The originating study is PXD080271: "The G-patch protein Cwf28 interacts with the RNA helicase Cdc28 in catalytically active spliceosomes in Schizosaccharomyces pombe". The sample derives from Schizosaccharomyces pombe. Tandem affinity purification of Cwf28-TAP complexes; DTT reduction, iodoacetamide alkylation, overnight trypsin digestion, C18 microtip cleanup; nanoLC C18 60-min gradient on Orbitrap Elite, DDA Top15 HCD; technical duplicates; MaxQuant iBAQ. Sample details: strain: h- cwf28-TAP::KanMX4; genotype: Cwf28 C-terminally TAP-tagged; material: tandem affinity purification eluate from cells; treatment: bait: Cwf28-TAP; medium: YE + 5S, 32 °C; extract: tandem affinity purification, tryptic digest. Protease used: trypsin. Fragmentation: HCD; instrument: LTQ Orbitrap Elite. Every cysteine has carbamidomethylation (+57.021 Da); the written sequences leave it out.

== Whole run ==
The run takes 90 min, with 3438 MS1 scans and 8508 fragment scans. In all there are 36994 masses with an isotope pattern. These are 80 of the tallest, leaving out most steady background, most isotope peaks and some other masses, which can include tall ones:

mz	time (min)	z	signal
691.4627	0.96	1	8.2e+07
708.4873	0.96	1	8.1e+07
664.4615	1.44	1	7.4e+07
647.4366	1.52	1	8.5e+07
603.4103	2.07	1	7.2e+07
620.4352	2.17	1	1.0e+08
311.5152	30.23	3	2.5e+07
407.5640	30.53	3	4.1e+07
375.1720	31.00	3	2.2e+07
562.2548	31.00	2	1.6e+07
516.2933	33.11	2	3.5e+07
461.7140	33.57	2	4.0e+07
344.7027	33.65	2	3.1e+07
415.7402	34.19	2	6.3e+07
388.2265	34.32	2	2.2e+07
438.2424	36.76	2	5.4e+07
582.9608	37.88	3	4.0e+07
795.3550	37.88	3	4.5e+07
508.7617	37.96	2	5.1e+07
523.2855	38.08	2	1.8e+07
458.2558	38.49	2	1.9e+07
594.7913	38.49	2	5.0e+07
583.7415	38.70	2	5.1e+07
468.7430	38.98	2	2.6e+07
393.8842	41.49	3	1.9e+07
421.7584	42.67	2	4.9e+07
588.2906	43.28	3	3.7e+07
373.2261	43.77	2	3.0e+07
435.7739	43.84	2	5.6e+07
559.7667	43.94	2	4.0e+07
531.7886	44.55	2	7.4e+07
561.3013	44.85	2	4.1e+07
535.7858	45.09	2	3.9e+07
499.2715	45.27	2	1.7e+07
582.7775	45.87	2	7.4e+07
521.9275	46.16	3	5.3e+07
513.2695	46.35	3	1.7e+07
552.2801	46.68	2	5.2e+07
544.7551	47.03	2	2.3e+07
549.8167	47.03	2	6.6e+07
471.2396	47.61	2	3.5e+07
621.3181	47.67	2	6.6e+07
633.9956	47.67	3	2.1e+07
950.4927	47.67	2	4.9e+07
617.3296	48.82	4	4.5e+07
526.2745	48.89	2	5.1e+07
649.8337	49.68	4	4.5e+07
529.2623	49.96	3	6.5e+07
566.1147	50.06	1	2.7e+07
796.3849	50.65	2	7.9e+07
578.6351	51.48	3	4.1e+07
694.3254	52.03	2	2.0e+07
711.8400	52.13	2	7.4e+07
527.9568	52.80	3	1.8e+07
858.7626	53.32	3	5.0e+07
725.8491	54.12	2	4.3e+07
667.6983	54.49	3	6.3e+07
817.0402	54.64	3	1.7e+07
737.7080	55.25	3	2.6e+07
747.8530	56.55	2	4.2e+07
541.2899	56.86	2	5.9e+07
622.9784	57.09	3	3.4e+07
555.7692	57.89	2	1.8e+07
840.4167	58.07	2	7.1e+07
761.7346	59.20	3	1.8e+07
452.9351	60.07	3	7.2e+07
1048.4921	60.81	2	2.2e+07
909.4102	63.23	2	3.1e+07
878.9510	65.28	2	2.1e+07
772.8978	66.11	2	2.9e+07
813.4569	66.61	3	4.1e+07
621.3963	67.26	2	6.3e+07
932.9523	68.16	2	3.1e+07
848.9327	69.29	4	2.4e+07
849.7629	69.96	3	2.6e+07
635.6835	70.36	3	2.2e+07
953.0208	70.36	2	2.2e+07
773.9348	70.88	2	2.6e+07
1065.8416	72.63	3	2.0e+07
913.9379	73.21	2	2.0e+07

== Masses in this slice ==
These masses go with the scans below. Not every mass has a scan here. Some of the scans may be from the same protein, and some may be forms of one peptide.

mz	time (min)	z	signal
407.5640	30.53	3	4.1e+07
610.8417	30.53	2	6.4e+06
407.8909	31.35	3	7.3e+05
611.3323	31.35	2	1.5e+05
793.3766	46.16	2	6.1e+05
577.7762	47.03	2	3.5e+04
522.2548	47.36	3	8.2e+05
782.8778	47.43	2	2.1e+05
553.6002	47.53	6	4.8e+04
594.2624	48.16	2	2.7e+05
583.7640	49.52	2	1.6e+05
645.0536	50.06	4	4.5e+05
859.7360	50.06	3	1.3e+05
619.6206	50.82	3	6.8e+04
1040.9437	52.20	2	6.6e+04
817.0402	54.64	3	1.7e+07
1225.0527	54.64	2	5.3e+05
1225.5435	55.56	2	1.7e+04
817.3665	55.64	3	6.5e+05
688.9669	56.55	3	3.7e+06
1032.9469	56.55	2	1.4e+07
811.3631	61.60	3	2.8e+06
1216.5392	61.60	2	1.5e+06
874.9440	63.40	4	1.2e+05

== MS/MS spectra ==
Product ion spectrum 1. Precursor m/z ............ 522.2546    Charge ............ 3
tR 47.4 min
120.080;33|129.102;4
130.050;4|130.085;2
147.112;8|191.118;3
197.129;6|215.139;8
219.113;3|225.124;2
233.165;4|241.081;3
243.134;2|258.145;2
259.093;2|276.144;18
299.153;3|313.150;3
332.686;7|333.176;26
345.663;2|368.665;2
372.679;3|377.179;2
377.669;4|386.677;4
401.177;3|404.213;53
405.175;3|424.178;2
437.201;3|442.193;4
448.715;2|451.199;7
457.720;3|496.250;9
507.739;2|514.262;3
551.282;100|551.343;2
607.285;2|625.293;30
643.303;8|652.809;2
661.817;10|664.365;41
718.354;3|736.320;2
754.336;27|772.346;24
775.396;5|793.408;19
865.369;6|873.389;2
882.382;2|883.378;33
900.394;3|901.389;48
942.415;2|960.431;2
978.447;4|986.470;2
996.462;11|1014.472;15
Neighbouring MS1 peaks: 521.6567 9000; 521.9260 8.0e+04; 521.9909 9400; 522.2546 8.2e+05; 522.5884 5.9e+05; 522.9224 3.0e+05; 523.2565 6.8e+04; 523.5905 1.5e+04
Fragment assignments:
120.080,F immonium
129.102,y1-H2O
130.085,y1-NH3
147.112,y1
191.118,b3-H2O^2
215.139,a2
219.113,int. FA
225.124,b2-H2O
241.081,int. EE-H2O
243.134,b2
258.145,y2-H2O
259.093,int. EE
276.144,y5^2
313.150,b5-H2O^2
332.686,y6^2
333.176,y3
377.669,b6-H2O^2
386.677,b6^2
401.177,int. RDE
404.213,y4
405.175,int. FAGE
442.193,b7-H2O^2
451.199,b7^2
496.250,b4-H2O
507.739,b8^2
514.262,b4
551.282,y5
625.293,b5-H2O
643.303,b5
652.809,y11-H2O^2
661.817,y11^2
664.365,y6
718.354,y12^2
754.336,b6-H2O
772.346,b6
775.396,y7-H2O
793.408,y7
873.389,a7
883.378,b7-H2O
901.389,b7
996.462,b8-H2O
1014.472,b8
Candidate peptides:
1. EIRDEEQ[Deamidated]LFAGEK (confidence 99%)
Protein: Pre-mRNA-splicing factor ATP-dependent RNA helicase-like protein cdc28 (cdc28, Q10752)

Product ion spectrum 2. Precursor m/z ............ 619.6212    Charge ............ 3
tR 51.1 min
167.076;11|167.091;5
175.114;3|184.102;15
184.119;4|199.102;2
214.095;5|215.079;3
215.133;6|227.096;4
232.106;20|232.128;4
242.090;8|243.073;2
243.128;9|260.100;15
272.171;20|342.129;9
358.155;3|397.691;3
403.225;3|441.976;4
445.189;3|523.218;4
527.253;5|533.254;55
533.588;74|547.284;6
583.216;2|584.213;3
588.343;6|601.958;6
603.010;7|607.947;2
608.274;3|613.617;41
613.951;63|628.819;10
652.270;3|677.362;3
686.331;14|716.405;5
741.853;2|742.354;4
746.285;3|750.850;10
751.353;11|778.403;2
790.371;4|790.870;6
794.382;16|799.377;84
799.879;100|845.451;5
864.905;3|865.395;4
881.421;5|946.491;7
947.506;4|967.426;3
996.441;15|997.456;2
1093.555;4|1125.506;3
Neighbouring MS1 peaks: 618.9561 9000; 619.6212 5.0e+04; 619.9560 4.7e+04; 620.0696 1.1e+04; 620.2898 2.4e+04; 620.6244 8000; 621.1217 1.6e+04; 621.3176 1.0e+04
Fragment assignments:
342.129,int. PED
403.225,y3
533.254,y13^3
533.588,y13^3 13C
547.284,y9^2
583.216,b5-H2O
584.213,b5-NH3
588.343,y5
613.617,precursor-H2O^3
613.951,precursor-NH3^3
628.819,y10^2
686.331,y11^2
716.405,y6
741.853,y12-H2O^2
742.354,y12-H2O^2 13C
746.285,b6-H2O
750.850,y12^2
751.353,y12^2 13C
790.371,y13-H2O^2
790.870,y13-NH3^2
799.377,y13^2
799.879,y13^2 13C
845.451,y7
864.905,y14^2
946.491,y8
1093.555,y9
Candidate peptides:
1. QMPEDYFTEQGKLDR (confidence 99%)
Protein: Pre-mRNA-splicing factor ATP-dependent RNA helicase-like protein cdc28 (cdc28, Q10752)

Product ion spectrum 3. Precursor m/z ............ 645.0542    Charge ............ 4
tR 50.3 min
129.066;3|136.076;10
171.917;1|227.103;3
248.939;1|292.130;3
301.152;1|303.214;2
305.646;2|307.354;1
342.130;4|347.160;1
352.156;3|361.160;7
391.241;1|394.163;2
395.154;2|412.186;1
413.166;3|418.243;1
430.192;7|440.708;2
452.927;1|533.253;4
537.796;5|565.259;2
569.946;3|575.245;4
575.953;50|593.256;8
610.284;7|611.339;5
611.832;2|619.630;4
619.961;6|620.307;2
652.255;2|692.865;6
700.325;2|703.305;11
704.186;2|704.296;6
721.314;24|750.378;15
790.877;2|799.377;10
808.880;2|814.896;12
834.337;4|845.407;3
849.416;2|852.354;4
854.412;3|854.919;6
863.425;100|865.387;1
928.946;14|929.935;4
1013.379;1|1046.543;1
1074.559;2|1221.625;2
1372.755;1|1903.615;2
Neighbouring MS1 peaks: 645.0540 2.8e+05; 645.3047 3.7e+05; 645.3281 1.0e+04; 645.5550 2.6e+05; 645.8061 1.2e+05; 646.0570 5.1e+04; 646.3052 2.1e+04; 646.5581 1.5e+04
Fragment assignments:
136.076,Y immonium
227.103,int. PE
292.130,int. YQ
301.152,b3
303.214,y2
342.130,int. PED
394.163,int. TEY
412.186,b4-H2O
413.166,b4-NH3
418.243,y3
430.192,b4
537.796,y9^2
565.259,a5
575.245,b5-H2O
575.953,y14^3
593.256,b5
611.339,y10^2
619.630,y15^3
619.961,y15^3 13C
692.865,y11^2
703.305,b6-H2O
721.314,b6
750.378,y12^2
814.896,y13^2
834.337,b7-H2O
852.354,b7
854.412,y14-H2O^2
854.919,y14-NH3^2
863.425,y14^2
928.946,y15^2
Candidate peptides:
1. QATEYQMPEDYFTEQGKLDRK (confidence 99%)
Protein: Pre-mRNA-splicing factor ATP-dependent RNA helicase-like protein cdc28 (cdc28, Q10752)

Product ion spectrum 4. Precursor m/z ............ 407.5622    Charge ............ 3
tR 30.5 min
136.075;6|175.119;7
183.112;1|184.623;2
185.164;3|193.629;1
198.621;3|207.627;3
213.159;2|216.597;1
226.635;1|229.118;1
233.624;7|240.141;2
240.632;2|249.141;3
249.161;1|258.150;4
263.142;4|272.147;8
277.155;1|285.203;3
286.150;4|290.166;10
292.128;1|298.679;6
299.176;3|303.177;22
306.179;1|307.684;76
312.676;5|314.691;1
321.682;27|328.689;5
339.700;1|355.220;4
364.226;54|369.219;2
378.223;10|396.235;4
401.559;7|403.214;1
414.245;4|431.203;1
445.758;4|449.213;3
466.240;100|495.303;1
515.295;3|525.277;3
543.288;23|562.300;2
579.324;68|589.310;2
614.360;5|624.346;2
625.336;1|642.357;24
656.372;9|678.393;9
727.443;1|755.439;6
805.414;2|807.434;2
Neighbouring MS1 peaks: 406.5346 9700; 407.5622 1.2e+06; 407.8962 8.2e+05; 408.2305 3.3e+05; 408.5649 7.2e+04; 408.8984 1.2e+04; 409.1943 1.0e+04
Fragment assignments:
136.075,Y immonium
175.119,y1
185.164,int. VL-CO
198.621,b3-H2O^2
207.627,b3^2
213.159,int. VL
229.118,int. EV
233.624,y3^2
249.161,int. LY-CO
263.142,b4-H2O^2
272.147,b4^2
277.155,int. LY
285.203,b2
286.150,y2-NH3
290.166,y4^2
292.128,int. YQ
303.177,y2
312.676,b5-H2O^2
321.682,b5^2
339.700,y5^2
369.219,b6-H2O^2
378.223,b6^2
396.235,b3-H2O
401.559,precursor-H2O^3
414.245,b3
449.213,y3-NH3
466.240,y3
515.295,a4
525.277,b4-H2O
543.288,b4
562.300,y4-NH3
579.324,y4
614.360,a5
624.346,b5-H2O
625.336,b5-NH3
642.357,b5
678.393,y5
727.443,a6
755.439,b6
807.434,y6
Candidate peptides:
1. RKEEVLYQR (confidence 99%)
Protein: Pre-mRNA-splicing factor ATP-dependent RNA helicase-like protein cdc28 (cdc28, Q10752)

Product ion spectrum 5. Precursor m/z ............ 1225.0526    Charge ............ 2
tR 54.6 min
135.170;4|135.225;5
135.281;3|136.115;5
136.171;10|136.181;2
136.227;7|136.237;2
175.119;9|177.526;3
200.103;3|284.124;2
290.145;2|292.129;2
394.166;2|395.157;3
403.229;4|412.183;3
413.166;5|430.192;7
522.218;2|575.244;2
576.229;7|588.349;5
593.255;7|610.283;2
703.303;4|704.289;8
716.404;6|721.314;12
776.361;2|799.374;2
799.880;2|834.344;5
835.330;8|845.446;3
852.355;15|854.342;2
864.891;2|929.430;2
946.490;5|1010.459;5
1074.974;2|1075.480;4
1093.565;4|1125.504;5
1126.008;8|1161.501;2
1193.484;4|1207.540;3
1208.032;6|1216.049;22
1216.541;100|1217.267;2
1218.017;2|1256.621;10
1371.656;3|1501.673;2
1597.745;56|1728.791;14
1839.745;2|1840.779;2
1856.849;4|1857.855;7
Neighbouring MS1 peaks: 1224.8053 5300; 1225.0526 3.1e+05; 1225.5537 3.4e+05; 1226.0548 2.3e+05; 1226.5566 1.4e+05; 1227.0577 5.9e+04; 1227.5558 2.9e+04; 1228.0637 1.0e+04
Against scan 3, this peptide measures about 128.10 Da lighter. Shared peaks include that scan's b4, b5, b6 and b7. Shifted by that mass, divided by the ion's charge: scan 3's y2 to 175.119 (y1 here), y3 to 290.145 (y2 here), y14^2 to 799.374 (y13^2 here), y15^2 to 864.891 (y14^2 here).
Fragment assignments:
175.119,y1
200.103,b2
284.124,b3-NH3
290.145,y2
292.129,int. YQ
403.229,y3
412.183,b4-H2O
413.166,b4-NH3
430.192,b4
522.218,int. TEYQ
575.244,b5-H2O
576.229,b5-NH3
588.349,y5
593.255,b5
703.303,b6-H2O
704.289,b6-NH3
716.404,y6
721.314,b6
799.374,y13^2
799.880,y13^2 13C
834.344,b7-H2O
835.330,b7-NH3
845.446,y7
852.355,b7
864.891,y14^2
946.490,y8
1010.459,y16^2
1074.974,y17^2
1075.480,y17^2 13C
1093.565,y9
1125.504,y18^2
1126.008,y18^2 13C
1193.484,b10
1216.049,precursor-H2O^2
1216.541,precursor-NH3^2
1256.621,y10
1371.656,y11
1597.745,y13
1728.791,y14
1856.849,y15
1857.855,y15 13C
Candidate peptides:
1. QATEYQMPEDYFTEQGKLDR (confidence 99%)
Protein: Pre-mRNA-splicing factor ATP-dependent RNA helicase-like protein cdc28 (cdc28, Q10752)

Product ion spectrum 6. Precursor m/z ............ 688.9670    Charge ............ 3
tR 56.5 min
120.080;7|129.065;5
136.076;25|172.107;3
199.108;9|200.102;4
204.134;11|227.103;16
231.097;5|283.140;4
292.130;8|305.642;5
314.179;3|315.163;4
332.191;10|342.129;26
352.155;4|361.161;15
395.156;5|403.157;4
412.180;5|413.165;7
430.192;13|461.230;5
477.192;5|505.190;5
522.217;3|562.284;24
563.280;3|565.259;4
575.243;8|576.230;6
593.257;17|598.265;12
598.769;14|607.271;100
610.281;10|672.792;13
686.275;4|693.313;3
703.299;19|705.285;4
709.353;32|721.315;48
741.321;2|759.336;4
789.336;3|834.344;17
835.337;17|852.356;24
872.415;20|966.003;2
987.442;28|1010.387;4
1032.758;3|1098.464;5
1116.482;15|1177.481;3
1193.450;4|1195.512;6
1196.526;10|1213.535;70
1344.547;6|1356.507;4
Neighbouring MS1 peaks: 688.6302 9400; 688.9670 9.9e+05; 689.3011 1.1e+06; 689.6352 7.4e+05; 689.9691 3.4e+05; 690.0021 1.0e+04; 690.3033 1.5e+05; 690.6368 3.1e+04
Against scan 5, the neutral mass is about 384.21 Da lighter. Recurring here: that scan's b2, b4, b5, b6 and b7. Shifted by that mass: that scan's y5 to 204.134 (y2 here), y6 to 332.191 (y3 here), y7 to 461.230 (y4 here), y8 to 562.284 (y5 here), y9 to 709.353 (y6 here).
Fragment assignments:
120.080,F immonium
136.076,Y immonium
172.107,a2
199.108,int. PE-CO
200.102,b2
204.134,y2
227.103,int. PE
231.097,int. TE
283.140,b3-H2O
292.130,int. YQ
315.163,y3-NH3
332.191,y3
342.129,int. PED
412.180,b4-H2O
413.165,b4-NH3
430.192,b4
461.230,y4
505.190,int. PEDY
522.217,int. TEYQ
562.284,y5
565.259,a5
575.243,b5-H2O
576.230,b5-NH3
593.257,b5
598.265,y10-H2O^2
598.769,y10-H2O^2 13C
607.271,y10^2
672.792,y11^2
703.299,b6-H2O
709.353,y6
721.315,b6
834.344,b7-H2O
835.337,b7-NH3
852.356,b7
872.415,y7
987.442,y8
1098.464,y9-H2O
1116.482,y9
1213.535,y10
Candidate peptides:
1. QATEYQMPEDYFTEQGK (confidence 99%)
Protein: Pre-mRNA-splicing factor ATP-dependent RNA helicase-like protein cdc28 (cdc28, Q10752)

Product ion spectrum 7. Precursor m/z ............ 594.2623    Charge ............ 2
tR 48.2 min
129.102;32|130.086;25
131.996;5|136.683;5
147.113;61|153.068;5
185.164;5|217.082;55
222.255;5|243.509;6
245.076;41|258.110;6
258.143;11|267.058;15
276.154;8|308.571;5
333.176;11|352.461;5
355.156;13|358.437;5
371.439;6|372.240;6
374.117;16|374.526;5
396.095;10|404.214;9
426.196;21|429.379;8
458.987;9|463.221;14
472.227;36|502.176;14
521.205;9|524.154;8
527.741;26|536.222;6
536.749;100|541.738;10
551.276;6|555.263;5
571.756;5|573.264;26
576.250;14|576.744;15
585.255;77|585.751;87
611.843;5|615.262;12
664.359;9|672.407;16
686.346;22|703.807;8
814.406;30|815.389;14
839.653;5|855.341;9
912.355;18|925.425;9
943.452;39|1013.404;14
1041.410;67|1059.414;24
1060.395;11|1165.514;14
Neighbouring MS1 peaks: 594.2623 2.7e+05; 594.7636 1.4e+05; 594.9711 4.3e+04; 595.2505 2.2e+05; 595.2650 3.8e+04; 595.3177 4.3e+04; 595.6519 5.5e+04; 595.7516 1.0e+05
Fragment assignments: none
Candidate peptides: none found

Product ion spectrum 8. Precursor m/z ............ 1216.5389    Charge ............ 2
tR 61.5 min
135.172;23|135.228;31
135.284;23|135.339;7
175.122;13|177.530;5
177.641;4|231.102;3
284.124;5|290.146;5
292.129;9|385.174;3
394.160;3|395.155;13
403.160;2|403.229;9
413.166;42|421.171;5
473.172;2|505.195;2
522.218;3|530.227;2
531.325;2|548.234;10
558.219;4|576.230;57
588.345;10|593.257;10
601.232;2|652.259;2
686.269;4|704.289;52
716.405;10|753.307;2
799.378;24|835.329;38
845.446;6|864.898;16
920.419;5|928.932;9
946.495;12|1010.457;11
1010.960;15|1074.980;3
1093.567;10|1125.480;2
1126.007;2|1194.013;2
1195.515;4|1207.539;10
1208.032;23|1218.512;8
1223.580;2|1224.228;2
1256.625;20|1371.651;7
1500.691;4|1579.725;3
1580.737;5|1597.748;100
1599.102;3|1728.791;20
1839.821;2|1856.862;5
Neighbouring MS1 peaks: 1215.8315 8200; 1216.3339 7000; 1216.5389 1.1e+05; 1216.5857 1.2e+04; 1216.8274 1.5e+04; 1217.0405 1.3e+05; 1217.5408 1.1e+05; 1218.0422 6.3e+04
Relative to scan 5, the neutral mass is about 17.03 Da lighter. Recurring here: that scan's y11, y13, y13^2, y14, y14^2, y15, y16^2 and y17^2. Moved by the same mass: scan 5's b4 to 413.166, b5 to 576.230, b6 to 704.289, b7 to 835.329.
Fragment assignments:
284.124,b3
290.146,y2
292.129,int. YQ
385.174,a4
394.160,int. TEY
395.155,b4-H2O
403.160,int. EYQ-H2O
403.229,y3
413.166,b4
421.171,int. EYQ
473.172,int. MPED
505.195,int. PEDY
522.218,int. TEYQ
531.325,y4
548.234,a5
558.219,b5-H2O
576.230,b5
588.345,y5
652.259,int. PEDYF
704.289,b6
716.405,y6
753.307,int. PEDYFT
799.378,y13^2
835.329,b7
845.446,y7
864.898,y14^2
920.419,y15-NH3^2
928.932,y15^2
946.495,y8
1010.457,y16^2
1010.960,y16^2 13C
1074.980,y17^2
1093.567,y9
1207.539,precursor-H2O^2
1208.032,precursor-NH3^2
1256.625,y10
1371.651,y11
1500.691,y12
1579.725,y13-H2O
1580.737,y13-H2O 13C
1597.748,y13
1728.791,y14
1839.821,y15-NH3
1856.862,y15
Candidate peptides:
1. [Gln->pyro-Glu]-QATEYQMPEDYFTEQGKLDR (confidence 99%)
Protein: Pre-mRNA-splicing factor ATP-dependent RNA helicase-like protein cdc28 (cdc28, Q10752)

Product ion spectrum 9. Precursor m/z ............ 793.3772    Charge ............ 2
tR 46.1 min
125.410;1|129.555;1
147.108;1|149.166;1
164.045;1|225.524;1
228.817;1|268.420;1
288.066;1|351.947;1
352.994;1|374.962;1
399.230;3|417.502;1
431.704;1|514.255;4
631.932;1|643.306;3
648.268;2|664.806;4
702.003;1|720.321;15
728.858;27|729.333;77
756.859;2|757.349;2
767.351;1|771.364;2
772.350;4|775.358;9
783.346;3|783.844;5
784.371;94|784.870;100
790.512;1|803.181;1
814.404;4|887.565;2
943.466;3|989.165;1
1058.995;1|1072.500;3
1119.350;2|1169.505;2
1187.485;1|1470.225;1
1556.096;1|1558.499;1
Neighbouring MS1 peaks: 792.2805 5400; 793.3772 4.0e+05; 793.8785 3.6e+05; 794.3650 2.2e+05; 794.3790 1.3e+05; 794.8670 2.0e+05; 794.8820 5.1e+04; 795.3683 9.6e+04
Compared with scan 1, this peptide measures about 21.00 Da heavier. Recurring here: that scan's b4, b5 and b6. Shifted by that mass, divided by the ion's charge: that scan's y7 to 814.404, y12^2 to 728.858.
Fragment assignments:
399.230,b3
514.255,b4
643.306,b5
720.321,b12^2
728.858,y12^2
772.350,b6
784.371,precursor-H2O^2
784.870,precursor-NH3^2
814.404,y7
943.466,y8
1072.500,y9
1169.505,y10-H2O
Candidate peptides:
1. EIRDEEQLFAGEK and a sodium ion in place of a proton (+21.982 Da), position not fixed by the fragments (confidence 90%)
Protein: Pre-mRNA-splicing factor ATP-dependent RNA helicase-like protein cdc28 (cdc28, Q10752)

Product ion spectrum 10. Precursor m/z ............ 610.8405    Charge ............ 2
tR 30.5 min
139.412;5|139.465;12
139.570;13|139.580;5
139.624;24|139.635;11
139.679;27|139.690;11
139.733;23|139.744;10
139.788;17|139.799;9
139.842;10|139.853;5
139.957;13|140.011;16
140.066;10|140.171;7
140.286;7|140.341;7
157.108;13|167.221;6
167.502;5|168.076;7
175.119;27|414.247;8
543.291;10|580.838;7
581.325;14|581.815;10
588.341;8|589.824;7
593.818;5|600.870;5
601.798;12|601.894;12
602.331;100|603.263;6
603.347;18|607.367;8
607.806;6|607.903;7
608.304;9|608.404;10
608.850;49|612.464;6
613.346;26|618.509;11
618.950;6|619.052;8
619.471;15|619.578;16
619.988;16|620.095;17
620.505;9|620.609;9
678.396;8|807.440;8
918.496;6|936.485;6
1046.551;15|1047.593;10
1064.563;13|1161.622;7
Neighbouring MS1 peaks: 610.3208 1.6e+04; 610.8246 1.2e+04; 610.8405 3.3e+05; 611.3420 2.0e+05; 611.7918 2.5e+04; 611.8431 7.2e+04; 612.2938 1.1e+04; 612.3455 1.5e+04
The same neutral mass as scan 4, in a different charge state and at about the same time. Shared peaks include scan 4's b3, b4, y1, y5 and y6.
Fragment assignments:
157.108,y1-H2O
175.119,y1
414.247,b3
543.291,b4
602.331,precursor-NH3^2
678.396,y5
807.440,y6
918.496,b7
936.485,y7
1046.551,b8
1064.563,y8
Candidate peptides:
1. RKEEVLYQR (confidence 99%)
Protein: Pre-mRNA-splicing factor ATP-dependent RNA helicase-like protein cdc28 (cdc28, Q10752)

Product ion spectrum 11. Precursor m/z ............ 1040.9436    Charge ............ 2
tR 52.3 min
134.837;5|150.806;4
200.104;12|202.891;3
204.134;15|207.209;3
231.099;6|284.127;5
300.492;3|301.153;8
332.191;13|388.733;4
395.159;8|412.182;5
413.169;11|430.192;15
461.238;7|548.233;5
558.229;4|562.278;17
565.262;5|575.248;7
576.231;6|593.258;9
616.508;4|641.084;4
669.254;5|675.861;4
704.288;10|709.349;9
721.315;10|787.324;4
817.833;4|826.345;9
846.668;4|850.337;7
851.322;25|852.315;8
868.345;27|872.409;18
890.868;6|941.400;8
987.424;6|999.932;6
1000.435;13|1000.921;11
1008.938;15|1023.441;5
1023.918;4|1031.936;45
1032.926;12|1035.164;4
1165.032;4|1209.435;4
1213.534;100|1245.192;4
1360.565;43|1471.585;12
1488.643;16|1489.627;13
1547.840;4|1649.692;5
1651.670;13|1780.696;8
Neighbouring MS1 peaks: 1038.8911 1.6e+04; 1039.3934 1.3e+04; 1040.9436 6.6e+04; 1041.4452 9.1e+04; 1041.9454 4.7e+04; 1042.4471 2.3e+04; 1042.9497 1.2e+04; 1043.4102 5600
Against scan 6, this peptide measures about 15.99 Da heavier. Recurring here: that scan's y2, y3, y4, y5, y6, y7, y8 and y10. Shifted by that mass: that scan's b7 to 868.345.
Fragment assignments:
200.104,b2
204.134,y2
231.099,int. TE
284.127,b3-NH3
301.153,b3
332.191,y3
412.182,b4-H2O
413.169,b4-NH3
430.192,b4
461.238,y4
562.278,y5
565.262,a5
575.248,b5-H2O
576.231,b5-NH3
593.258,b5
704.288,b6-NH3
709.349,y6
721.315,b6
817.833,y13-NH3^2
826.345,y13^2
850.337,b7-H2O
851.322,b7-NH3
868.345,b7
872.409,y7
890.868,y14^2
941.400,y15^2
987.424,y8
1008.938,precursor-CH4SO^2
1031.936,precursor-H2O^2
1213.534,y10
1360.565,y11
1471.585,y12-NH3
1488.643,y12
1651.670,y13
Candidate peptides:
1. QATEYQM[Oxidation]PEDYFTEQGK (confidence 99%)
Protein: Pre-mRNA-splicing factor ATP-dependent RNA helicase-like protein cdc28 (cdc28, Q10752)

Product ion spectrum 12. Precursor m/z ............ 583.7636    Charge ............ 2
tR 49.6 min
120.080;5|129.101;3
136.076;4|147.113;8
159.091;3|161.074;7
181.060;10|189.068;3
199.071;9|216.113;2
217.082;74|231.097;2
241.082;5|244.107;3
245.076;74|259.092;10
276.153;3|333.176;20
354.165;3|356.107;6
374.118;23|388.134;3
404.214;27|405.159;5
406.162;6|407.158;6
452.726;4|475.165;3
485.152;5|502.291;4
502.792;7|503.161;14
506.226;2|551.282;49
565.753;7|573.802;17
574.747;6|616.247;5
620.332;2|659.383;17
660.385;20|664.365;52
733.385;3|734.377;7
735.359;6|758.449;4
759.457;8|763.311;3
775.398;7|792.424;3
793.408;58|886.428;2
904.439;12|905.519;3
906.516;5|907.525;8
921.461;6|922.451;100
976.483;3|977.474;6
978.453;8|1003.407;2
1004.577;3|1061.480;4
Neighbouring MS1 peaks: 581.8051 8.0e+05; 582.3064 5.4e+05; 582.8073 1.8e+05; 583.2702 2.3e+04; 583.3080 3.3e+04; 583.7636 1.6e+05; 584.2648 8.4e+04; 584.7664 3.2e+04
Against scan 1, the neutral mass is about 398.23 Da lighter. The peaks in common include scan 1's y1, y3, y4, y5, y6 and y7. Moved by the same mass: that scan's b5 to 245.076 (b2 here), b6 to 374.118 (b3 here), b7 to 503.161 (b4 here), b8 to 616.247 (b5 here).
Fragment assignments:
120.080,F immonium
129.101,y1-H2O
147.113,y1
217.082,a2
231.097,int. EE-CO
241.082,int. EE-H2O
245.076,b2
259.092,int. EE
276.153,y2
333.176,y3
356.107,b3-H2O
374.118,b3
388.134,int. EEQ[Deamidated]
404.214,y4
452.726,y8-H2O^2
475.165,a4
485.152,b4-H2O
503.161,b4
551.282,y5
616.247,b5
664.365,y6
763.311,b6
775.398,y7-H2O
793.408,y7
904.439,y8-H2O
922.451,y8
Candidate peptides:
1. DEEQ[Deamidated]LFAGEK (confidence 99%)
Protein: Pre-mRNA-splicing factor ATP-dependent RNA helicase-like protein cdc28 (cdc28, Q10752)

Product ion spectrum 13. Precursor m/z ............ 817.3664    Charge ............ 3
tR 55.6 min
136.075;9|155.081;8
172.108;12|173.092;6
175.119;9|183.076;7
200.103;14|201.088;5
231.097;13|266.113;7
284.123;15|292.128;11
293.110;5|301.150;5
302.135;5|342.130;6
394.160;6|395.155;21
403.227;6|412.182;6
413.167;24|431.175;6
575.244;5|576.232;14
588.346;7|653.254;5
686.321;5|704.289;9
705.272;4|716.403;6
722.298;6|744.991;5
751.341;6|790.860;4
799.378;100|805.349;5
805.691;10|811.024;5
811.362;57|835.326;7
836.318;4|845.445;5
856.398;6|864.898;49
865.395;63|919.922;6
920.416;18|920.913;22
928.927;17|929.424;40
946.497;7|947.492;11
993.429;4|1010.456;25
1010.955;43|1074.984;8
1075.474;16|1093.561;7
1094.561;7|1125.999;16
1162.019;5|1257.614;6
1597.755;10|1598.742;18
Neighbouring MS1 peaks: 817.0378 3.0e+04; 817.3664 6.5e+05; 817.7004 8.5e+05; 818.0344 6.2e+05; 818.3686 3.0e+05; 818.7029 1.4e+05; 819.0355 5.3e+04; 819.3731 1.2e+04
Compared with scan 5, the neutral mass is about 0.99 Da heavier. The peaks in common include scan 5's y5, y6, y7, y8, y9, y13, y13^2 and y14^2. Shifted by that mass, divided by the ion's charge: that scan's b6 to 722.298, y16^2 to 1010.955, y17^2 to 1075.474, y18^2 to 1125.999.
Fragment assignments:
136.075,Y immonium
155.081,int. AT-H2O
172.108,a2
173.092,int. AT
175.119,y1
183.076,b2-NH3
200.103,b2
231.097,int. TE
284.123,b3-NH3
301.150,b3
302.135,int. ATE
342.130,int. PED
394.160,int. TEY
403.227,y3
412.182,b4-H2O
413.167,b4-NH3
575.244,b5-H2O
576.232,b5-NH3
588.346,y5
686.321,y11^2
704.289,b6-H2O
705.272,b6-NH3
716.403,y6
722.298,b6
790.860,y13-NH3^2
799.378,y13^2
811.362,precursor-H2O^3
835.326,b7-H2O
836.318,b7-NH3
845.445,y7
864.898,y14^2
865.395,y14^2 13C
920.416,y15-H2O^2
920.913,y15-NH3^2
929.424,y15^2
946.497,y8
1010.955,y16^2
1075.474,y17^2
1093.561,y9
1094.561,y9 13C
1125.999,y18^2
1597.755,y13
Candidate peptides:
1. QATEYQ[Deamidated]MPEDYFTEQGKLDR (confidence 98%)
Protein: Pre-mRNA-splicing factor ATP-dependent RNA helicase-like protein cdc28 (cdc28, Q10752)

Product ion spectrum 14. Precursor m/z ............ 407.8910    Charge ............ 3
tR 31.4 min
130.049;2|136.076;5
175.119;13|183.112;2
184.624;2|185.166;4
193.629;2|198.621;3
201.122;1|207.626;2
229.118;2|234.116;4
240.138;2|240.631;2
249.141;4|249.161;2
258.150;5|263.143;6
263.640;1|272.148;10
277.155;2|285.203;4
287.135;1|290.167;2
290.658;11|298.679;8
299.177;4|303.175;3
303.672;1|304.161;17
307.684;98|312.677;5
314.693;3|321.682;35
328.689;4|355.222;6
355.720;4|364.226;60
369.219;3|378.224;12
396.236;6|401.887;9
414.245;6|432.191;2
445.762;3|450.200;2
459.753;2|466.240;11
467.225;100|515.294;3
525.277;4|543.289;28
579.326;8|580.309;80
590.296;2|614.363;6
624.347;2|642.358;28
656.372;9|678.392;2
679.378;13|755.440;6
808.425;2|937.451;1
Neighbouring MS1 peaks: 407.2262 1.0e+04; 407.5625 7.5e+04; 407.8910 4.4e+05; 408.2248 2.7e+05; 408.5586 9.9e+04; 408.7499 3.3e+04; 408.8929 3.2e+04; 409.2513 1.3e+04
Compared with scan 10, this peptide measures about 0.98 Da heavier. Shared peaks include that scan's b3, b4 and y1. Moved by the same mass: scan 10's y5 to 679.378, y6 to 808.425.
Fragment assignments:
136.076,Y immonium
175.119,y1
198.621,b3-H2O^2
201.122,int. EV-CO
207.626,b3^2
229.118,int. EV
234.116,y3^2
249.161,int. LY-CO
263.143,b4-H2O^2
272.148,b4^2
277.155,int. LY
285.203,b2
287.135,y2-NH3
290.658,y4^2
304.161,y2
312.677,b5-H2O^2
321.682,b5^2
369.219,b6-H2O^2
378.224,b6^2
396.236,b3-H2O
401.887,precursor-H2O^3
414.245,b3
450.200,y3-NH3
459.753,b7^2
467.225,y3
515.294,a4
525.277,b4-H2O
543.289,b4
580.309,y4
614.363,a5
624.347,b5-H2O
642.358,b5
679.378,y5
755.440,b6
808.425,y6
Candidate peptides:
1. RKEEVLYQ[Deamidated]R (confidence 99%)
Protein: Pre-mRNA-splicing factor ATP-dependent RNA helicase-like protein cdc28 (cdc28, Q10752)

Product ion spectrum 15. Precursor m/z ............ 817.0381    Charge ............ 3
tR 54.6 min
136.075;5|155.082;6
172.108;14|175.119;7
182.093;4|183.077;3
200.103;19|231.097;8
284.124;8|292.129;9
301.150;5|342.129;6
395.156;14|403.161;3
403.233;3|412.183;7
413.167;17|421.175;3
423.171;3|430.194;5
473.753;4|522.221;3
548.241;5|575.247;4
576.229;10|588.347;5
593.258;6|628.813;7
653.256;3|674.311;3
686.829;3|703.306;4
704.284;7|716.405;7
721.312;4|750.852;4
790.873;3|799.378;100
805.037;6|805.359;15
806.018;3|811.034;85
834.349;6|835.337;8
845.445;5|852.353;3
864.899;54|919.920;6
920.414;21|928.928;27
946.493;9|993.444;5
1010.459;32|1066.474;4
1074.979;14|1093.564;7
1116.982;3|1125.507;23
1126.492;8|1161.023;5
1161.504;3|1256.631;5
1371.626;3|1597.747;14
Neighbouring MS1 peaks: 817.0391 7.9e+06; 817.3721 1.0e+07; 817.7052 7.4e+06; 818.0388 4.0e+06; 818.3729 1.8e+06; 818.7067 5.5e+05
Same neutral mass as scan 5, at another charge and at about the same time. The peaks in common include scan 5's y9, y10, y13, y13^2, y14^2, y16^2, y17^2 and y18^2.
Fragment assignments:
136.075,Y immonium
172.108,a2
175.119,y1
182.093,b2-H2O
183.077,b2-NH3
200.103,b2
231.097,int. TE
284.124,b3-NH3
292.129,int. YQ
301.150,b3
342.129,int. PED
403.161,int. EYQ-H2O
403.233,y3
412.183,b4-H2O
413.167,b4-NH3
421.175,int. EYQ
423.171,int. YQM
430.194,b4
473.753,y8^2
522.221,int. TEYQ
575.247,b5-H2O
576.229,b5-NH3
588.347,y5
593.258,b5
628.813,y10^2
703.306,b6-H2O
704.284,b6-NH3
716.405,y6
721.312,b6
750.852,y12^2
790.873,y13-NH3^2
799.378,y13^2
811.034,precursor-H2O^3
834.349,b7-H2O
835.337,b7-NH3
845.445,y7
852.353,b7
864.899,y14^2
919.920,y15-H2O^2
920.414,y15-NH3^2
928.928,y15^2
946.493,y8
1010.459,y16^2
1066.474,y17-NH3^2
1074.979,y17^2
1093.564,y9
1116.982,y18-NH3^2
1125.507,y18^2
1161.023,y19^2
1256.631,y10
1597.747,y13
Candidate peptides:
1. QATEYQMPEDYFTEQGKLDR (confidence 99%)
Protein: Pre-mRNA-splicing factor ATP-dependent RNA helicase-like protein cdc28 (cdc28, Q10752)

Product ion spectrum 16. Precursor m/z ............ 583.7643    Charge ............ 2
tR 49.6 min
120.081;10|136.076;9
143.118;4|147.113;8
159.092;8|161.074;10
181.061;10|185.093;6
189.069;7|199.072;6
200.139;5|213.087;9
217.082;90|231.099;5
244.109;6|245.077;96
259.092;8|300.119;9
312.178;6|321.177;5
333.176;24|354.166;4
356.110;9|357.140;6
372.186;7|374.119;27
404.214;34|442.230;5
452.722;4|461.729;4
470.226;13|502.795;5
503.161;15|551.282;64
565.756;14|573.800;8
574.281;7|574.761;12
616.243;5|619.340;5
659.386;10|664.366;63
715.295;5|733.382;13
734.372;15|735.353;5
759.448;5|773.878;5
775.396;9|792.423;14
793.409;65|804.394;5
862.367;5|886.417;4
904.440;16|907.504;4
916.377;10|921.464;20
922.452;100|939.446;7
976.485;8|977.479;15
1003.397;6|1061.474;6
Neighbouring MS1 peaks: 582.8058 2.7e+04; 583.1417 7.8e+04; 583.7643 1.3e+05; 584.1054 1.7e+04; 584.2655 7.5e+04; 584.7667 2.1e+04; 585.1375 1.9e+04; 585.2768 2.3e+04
Same precursor as scan 12 and at about the same time. Shared peaks include scan 12's b5, y1, y3, y4, y5, y6, y7 and y8.
Fragment assignments:
120.081,F immonium
147.113,y1
217.082,a2
231.099,int. EE-CO
245.077,b2
259.092,int. EE
333.176,y3
356.110,b3-H2O
374.119,b3
404.214,y4
452.722,y8-H2O^2
461.729,y8^2
503.161,b4
551.282,y5
574.761,precursor-H2O^2
616.243,b5
664.366,y6
775.396,y7-H2O
793.409,y7
904.440,y8-H2O
922.452,y8
1003.397,b9-NH3
Candidate peptides:
1. DEEQ[Deamidated]LFAGEK (confidence 99%)
Protein: Pre-mRNA-splicing factor ATP-dependent RNA helicase-like protein cdc28 (cdc28, Q10752)

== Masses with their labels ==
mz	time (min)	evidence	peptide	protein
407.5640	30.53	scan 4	RKEEVLYQR	cdc28
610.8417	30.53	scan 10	RKEEVLYQR	cdc28
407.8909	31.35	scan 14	RKEEVLYQ[Deamidated]R	cdc28
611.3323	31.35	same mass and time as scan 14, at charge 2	RKEEVLYQ[Deamidated]R	cdc28
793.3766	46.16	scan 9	EIRDEEQLFAGEK plus a sodium ion in place of a proton (+21.982 Da), site not determined	cdc28
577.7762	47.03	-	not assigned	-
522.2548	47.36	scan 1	EIRDEEQ[Deamidated]LFAGEK	cdc28
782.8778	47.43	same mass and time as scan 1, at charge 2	EIRDEEQ[Deamidated]LFAGEK	cdc28
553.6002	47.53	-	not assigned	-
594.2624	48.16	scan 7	not assigned	-
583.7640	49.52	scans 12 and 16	DEEQ[Deamidated]LFAGEK	cdc28
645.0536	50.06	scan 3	QATEYQMPEDYFTEQGKLDRK	cdc28
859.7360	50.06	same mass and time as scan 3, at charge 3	QATEYQMPEDYFTEQGKLDRK	cdc28
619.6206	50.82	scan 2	QMPEDYFTEQGKLDR	cdc28
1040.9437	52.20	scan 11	QATEYQM[Oxidation]PEDYFTEQGK	cdc28
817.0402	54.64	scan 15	QATEYQMPEDYFTEQGKLDR	cdc28
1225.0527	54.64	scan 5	QATEYQMPEDYFTEQGKLDR	cdc28
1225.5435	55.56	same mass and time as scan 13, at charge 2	QATEYQ[Deamidated]MPEDYFTEQGKLDR	cdc28
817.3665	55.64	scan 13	QATEYQ[Deamidated]MPEDYFTEQGKLDR	cdc28
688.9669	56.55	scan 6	QATEYQMPEDYFTEQGK	cdc28
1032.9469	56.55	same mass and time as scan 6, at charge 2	QATEYQMPEDYFTEQGK	cdc28
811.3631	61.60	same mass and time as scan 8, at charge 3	[Gln->pyro-Glu]-QATEYQMPEDYFTEQGKLDR	cdc28
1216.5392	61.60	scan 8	[Gln->pyro-Glu]-QATEYQMPEDYFTEQGKLDR	cdc28
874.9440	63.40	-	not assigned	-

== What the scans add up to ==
- Scans 1, 2, 3, 4, 5, 6, 8, 9, 10, 11, 12, 13, 14, 15 and 16: 7 peptides of Pre-mRNA-splicing factor ATP-dependent RNA helicase-like protein cdc28 (cdc28, Q10752). These scans cover residues 258-270 and 298-327 of its 1055 residues.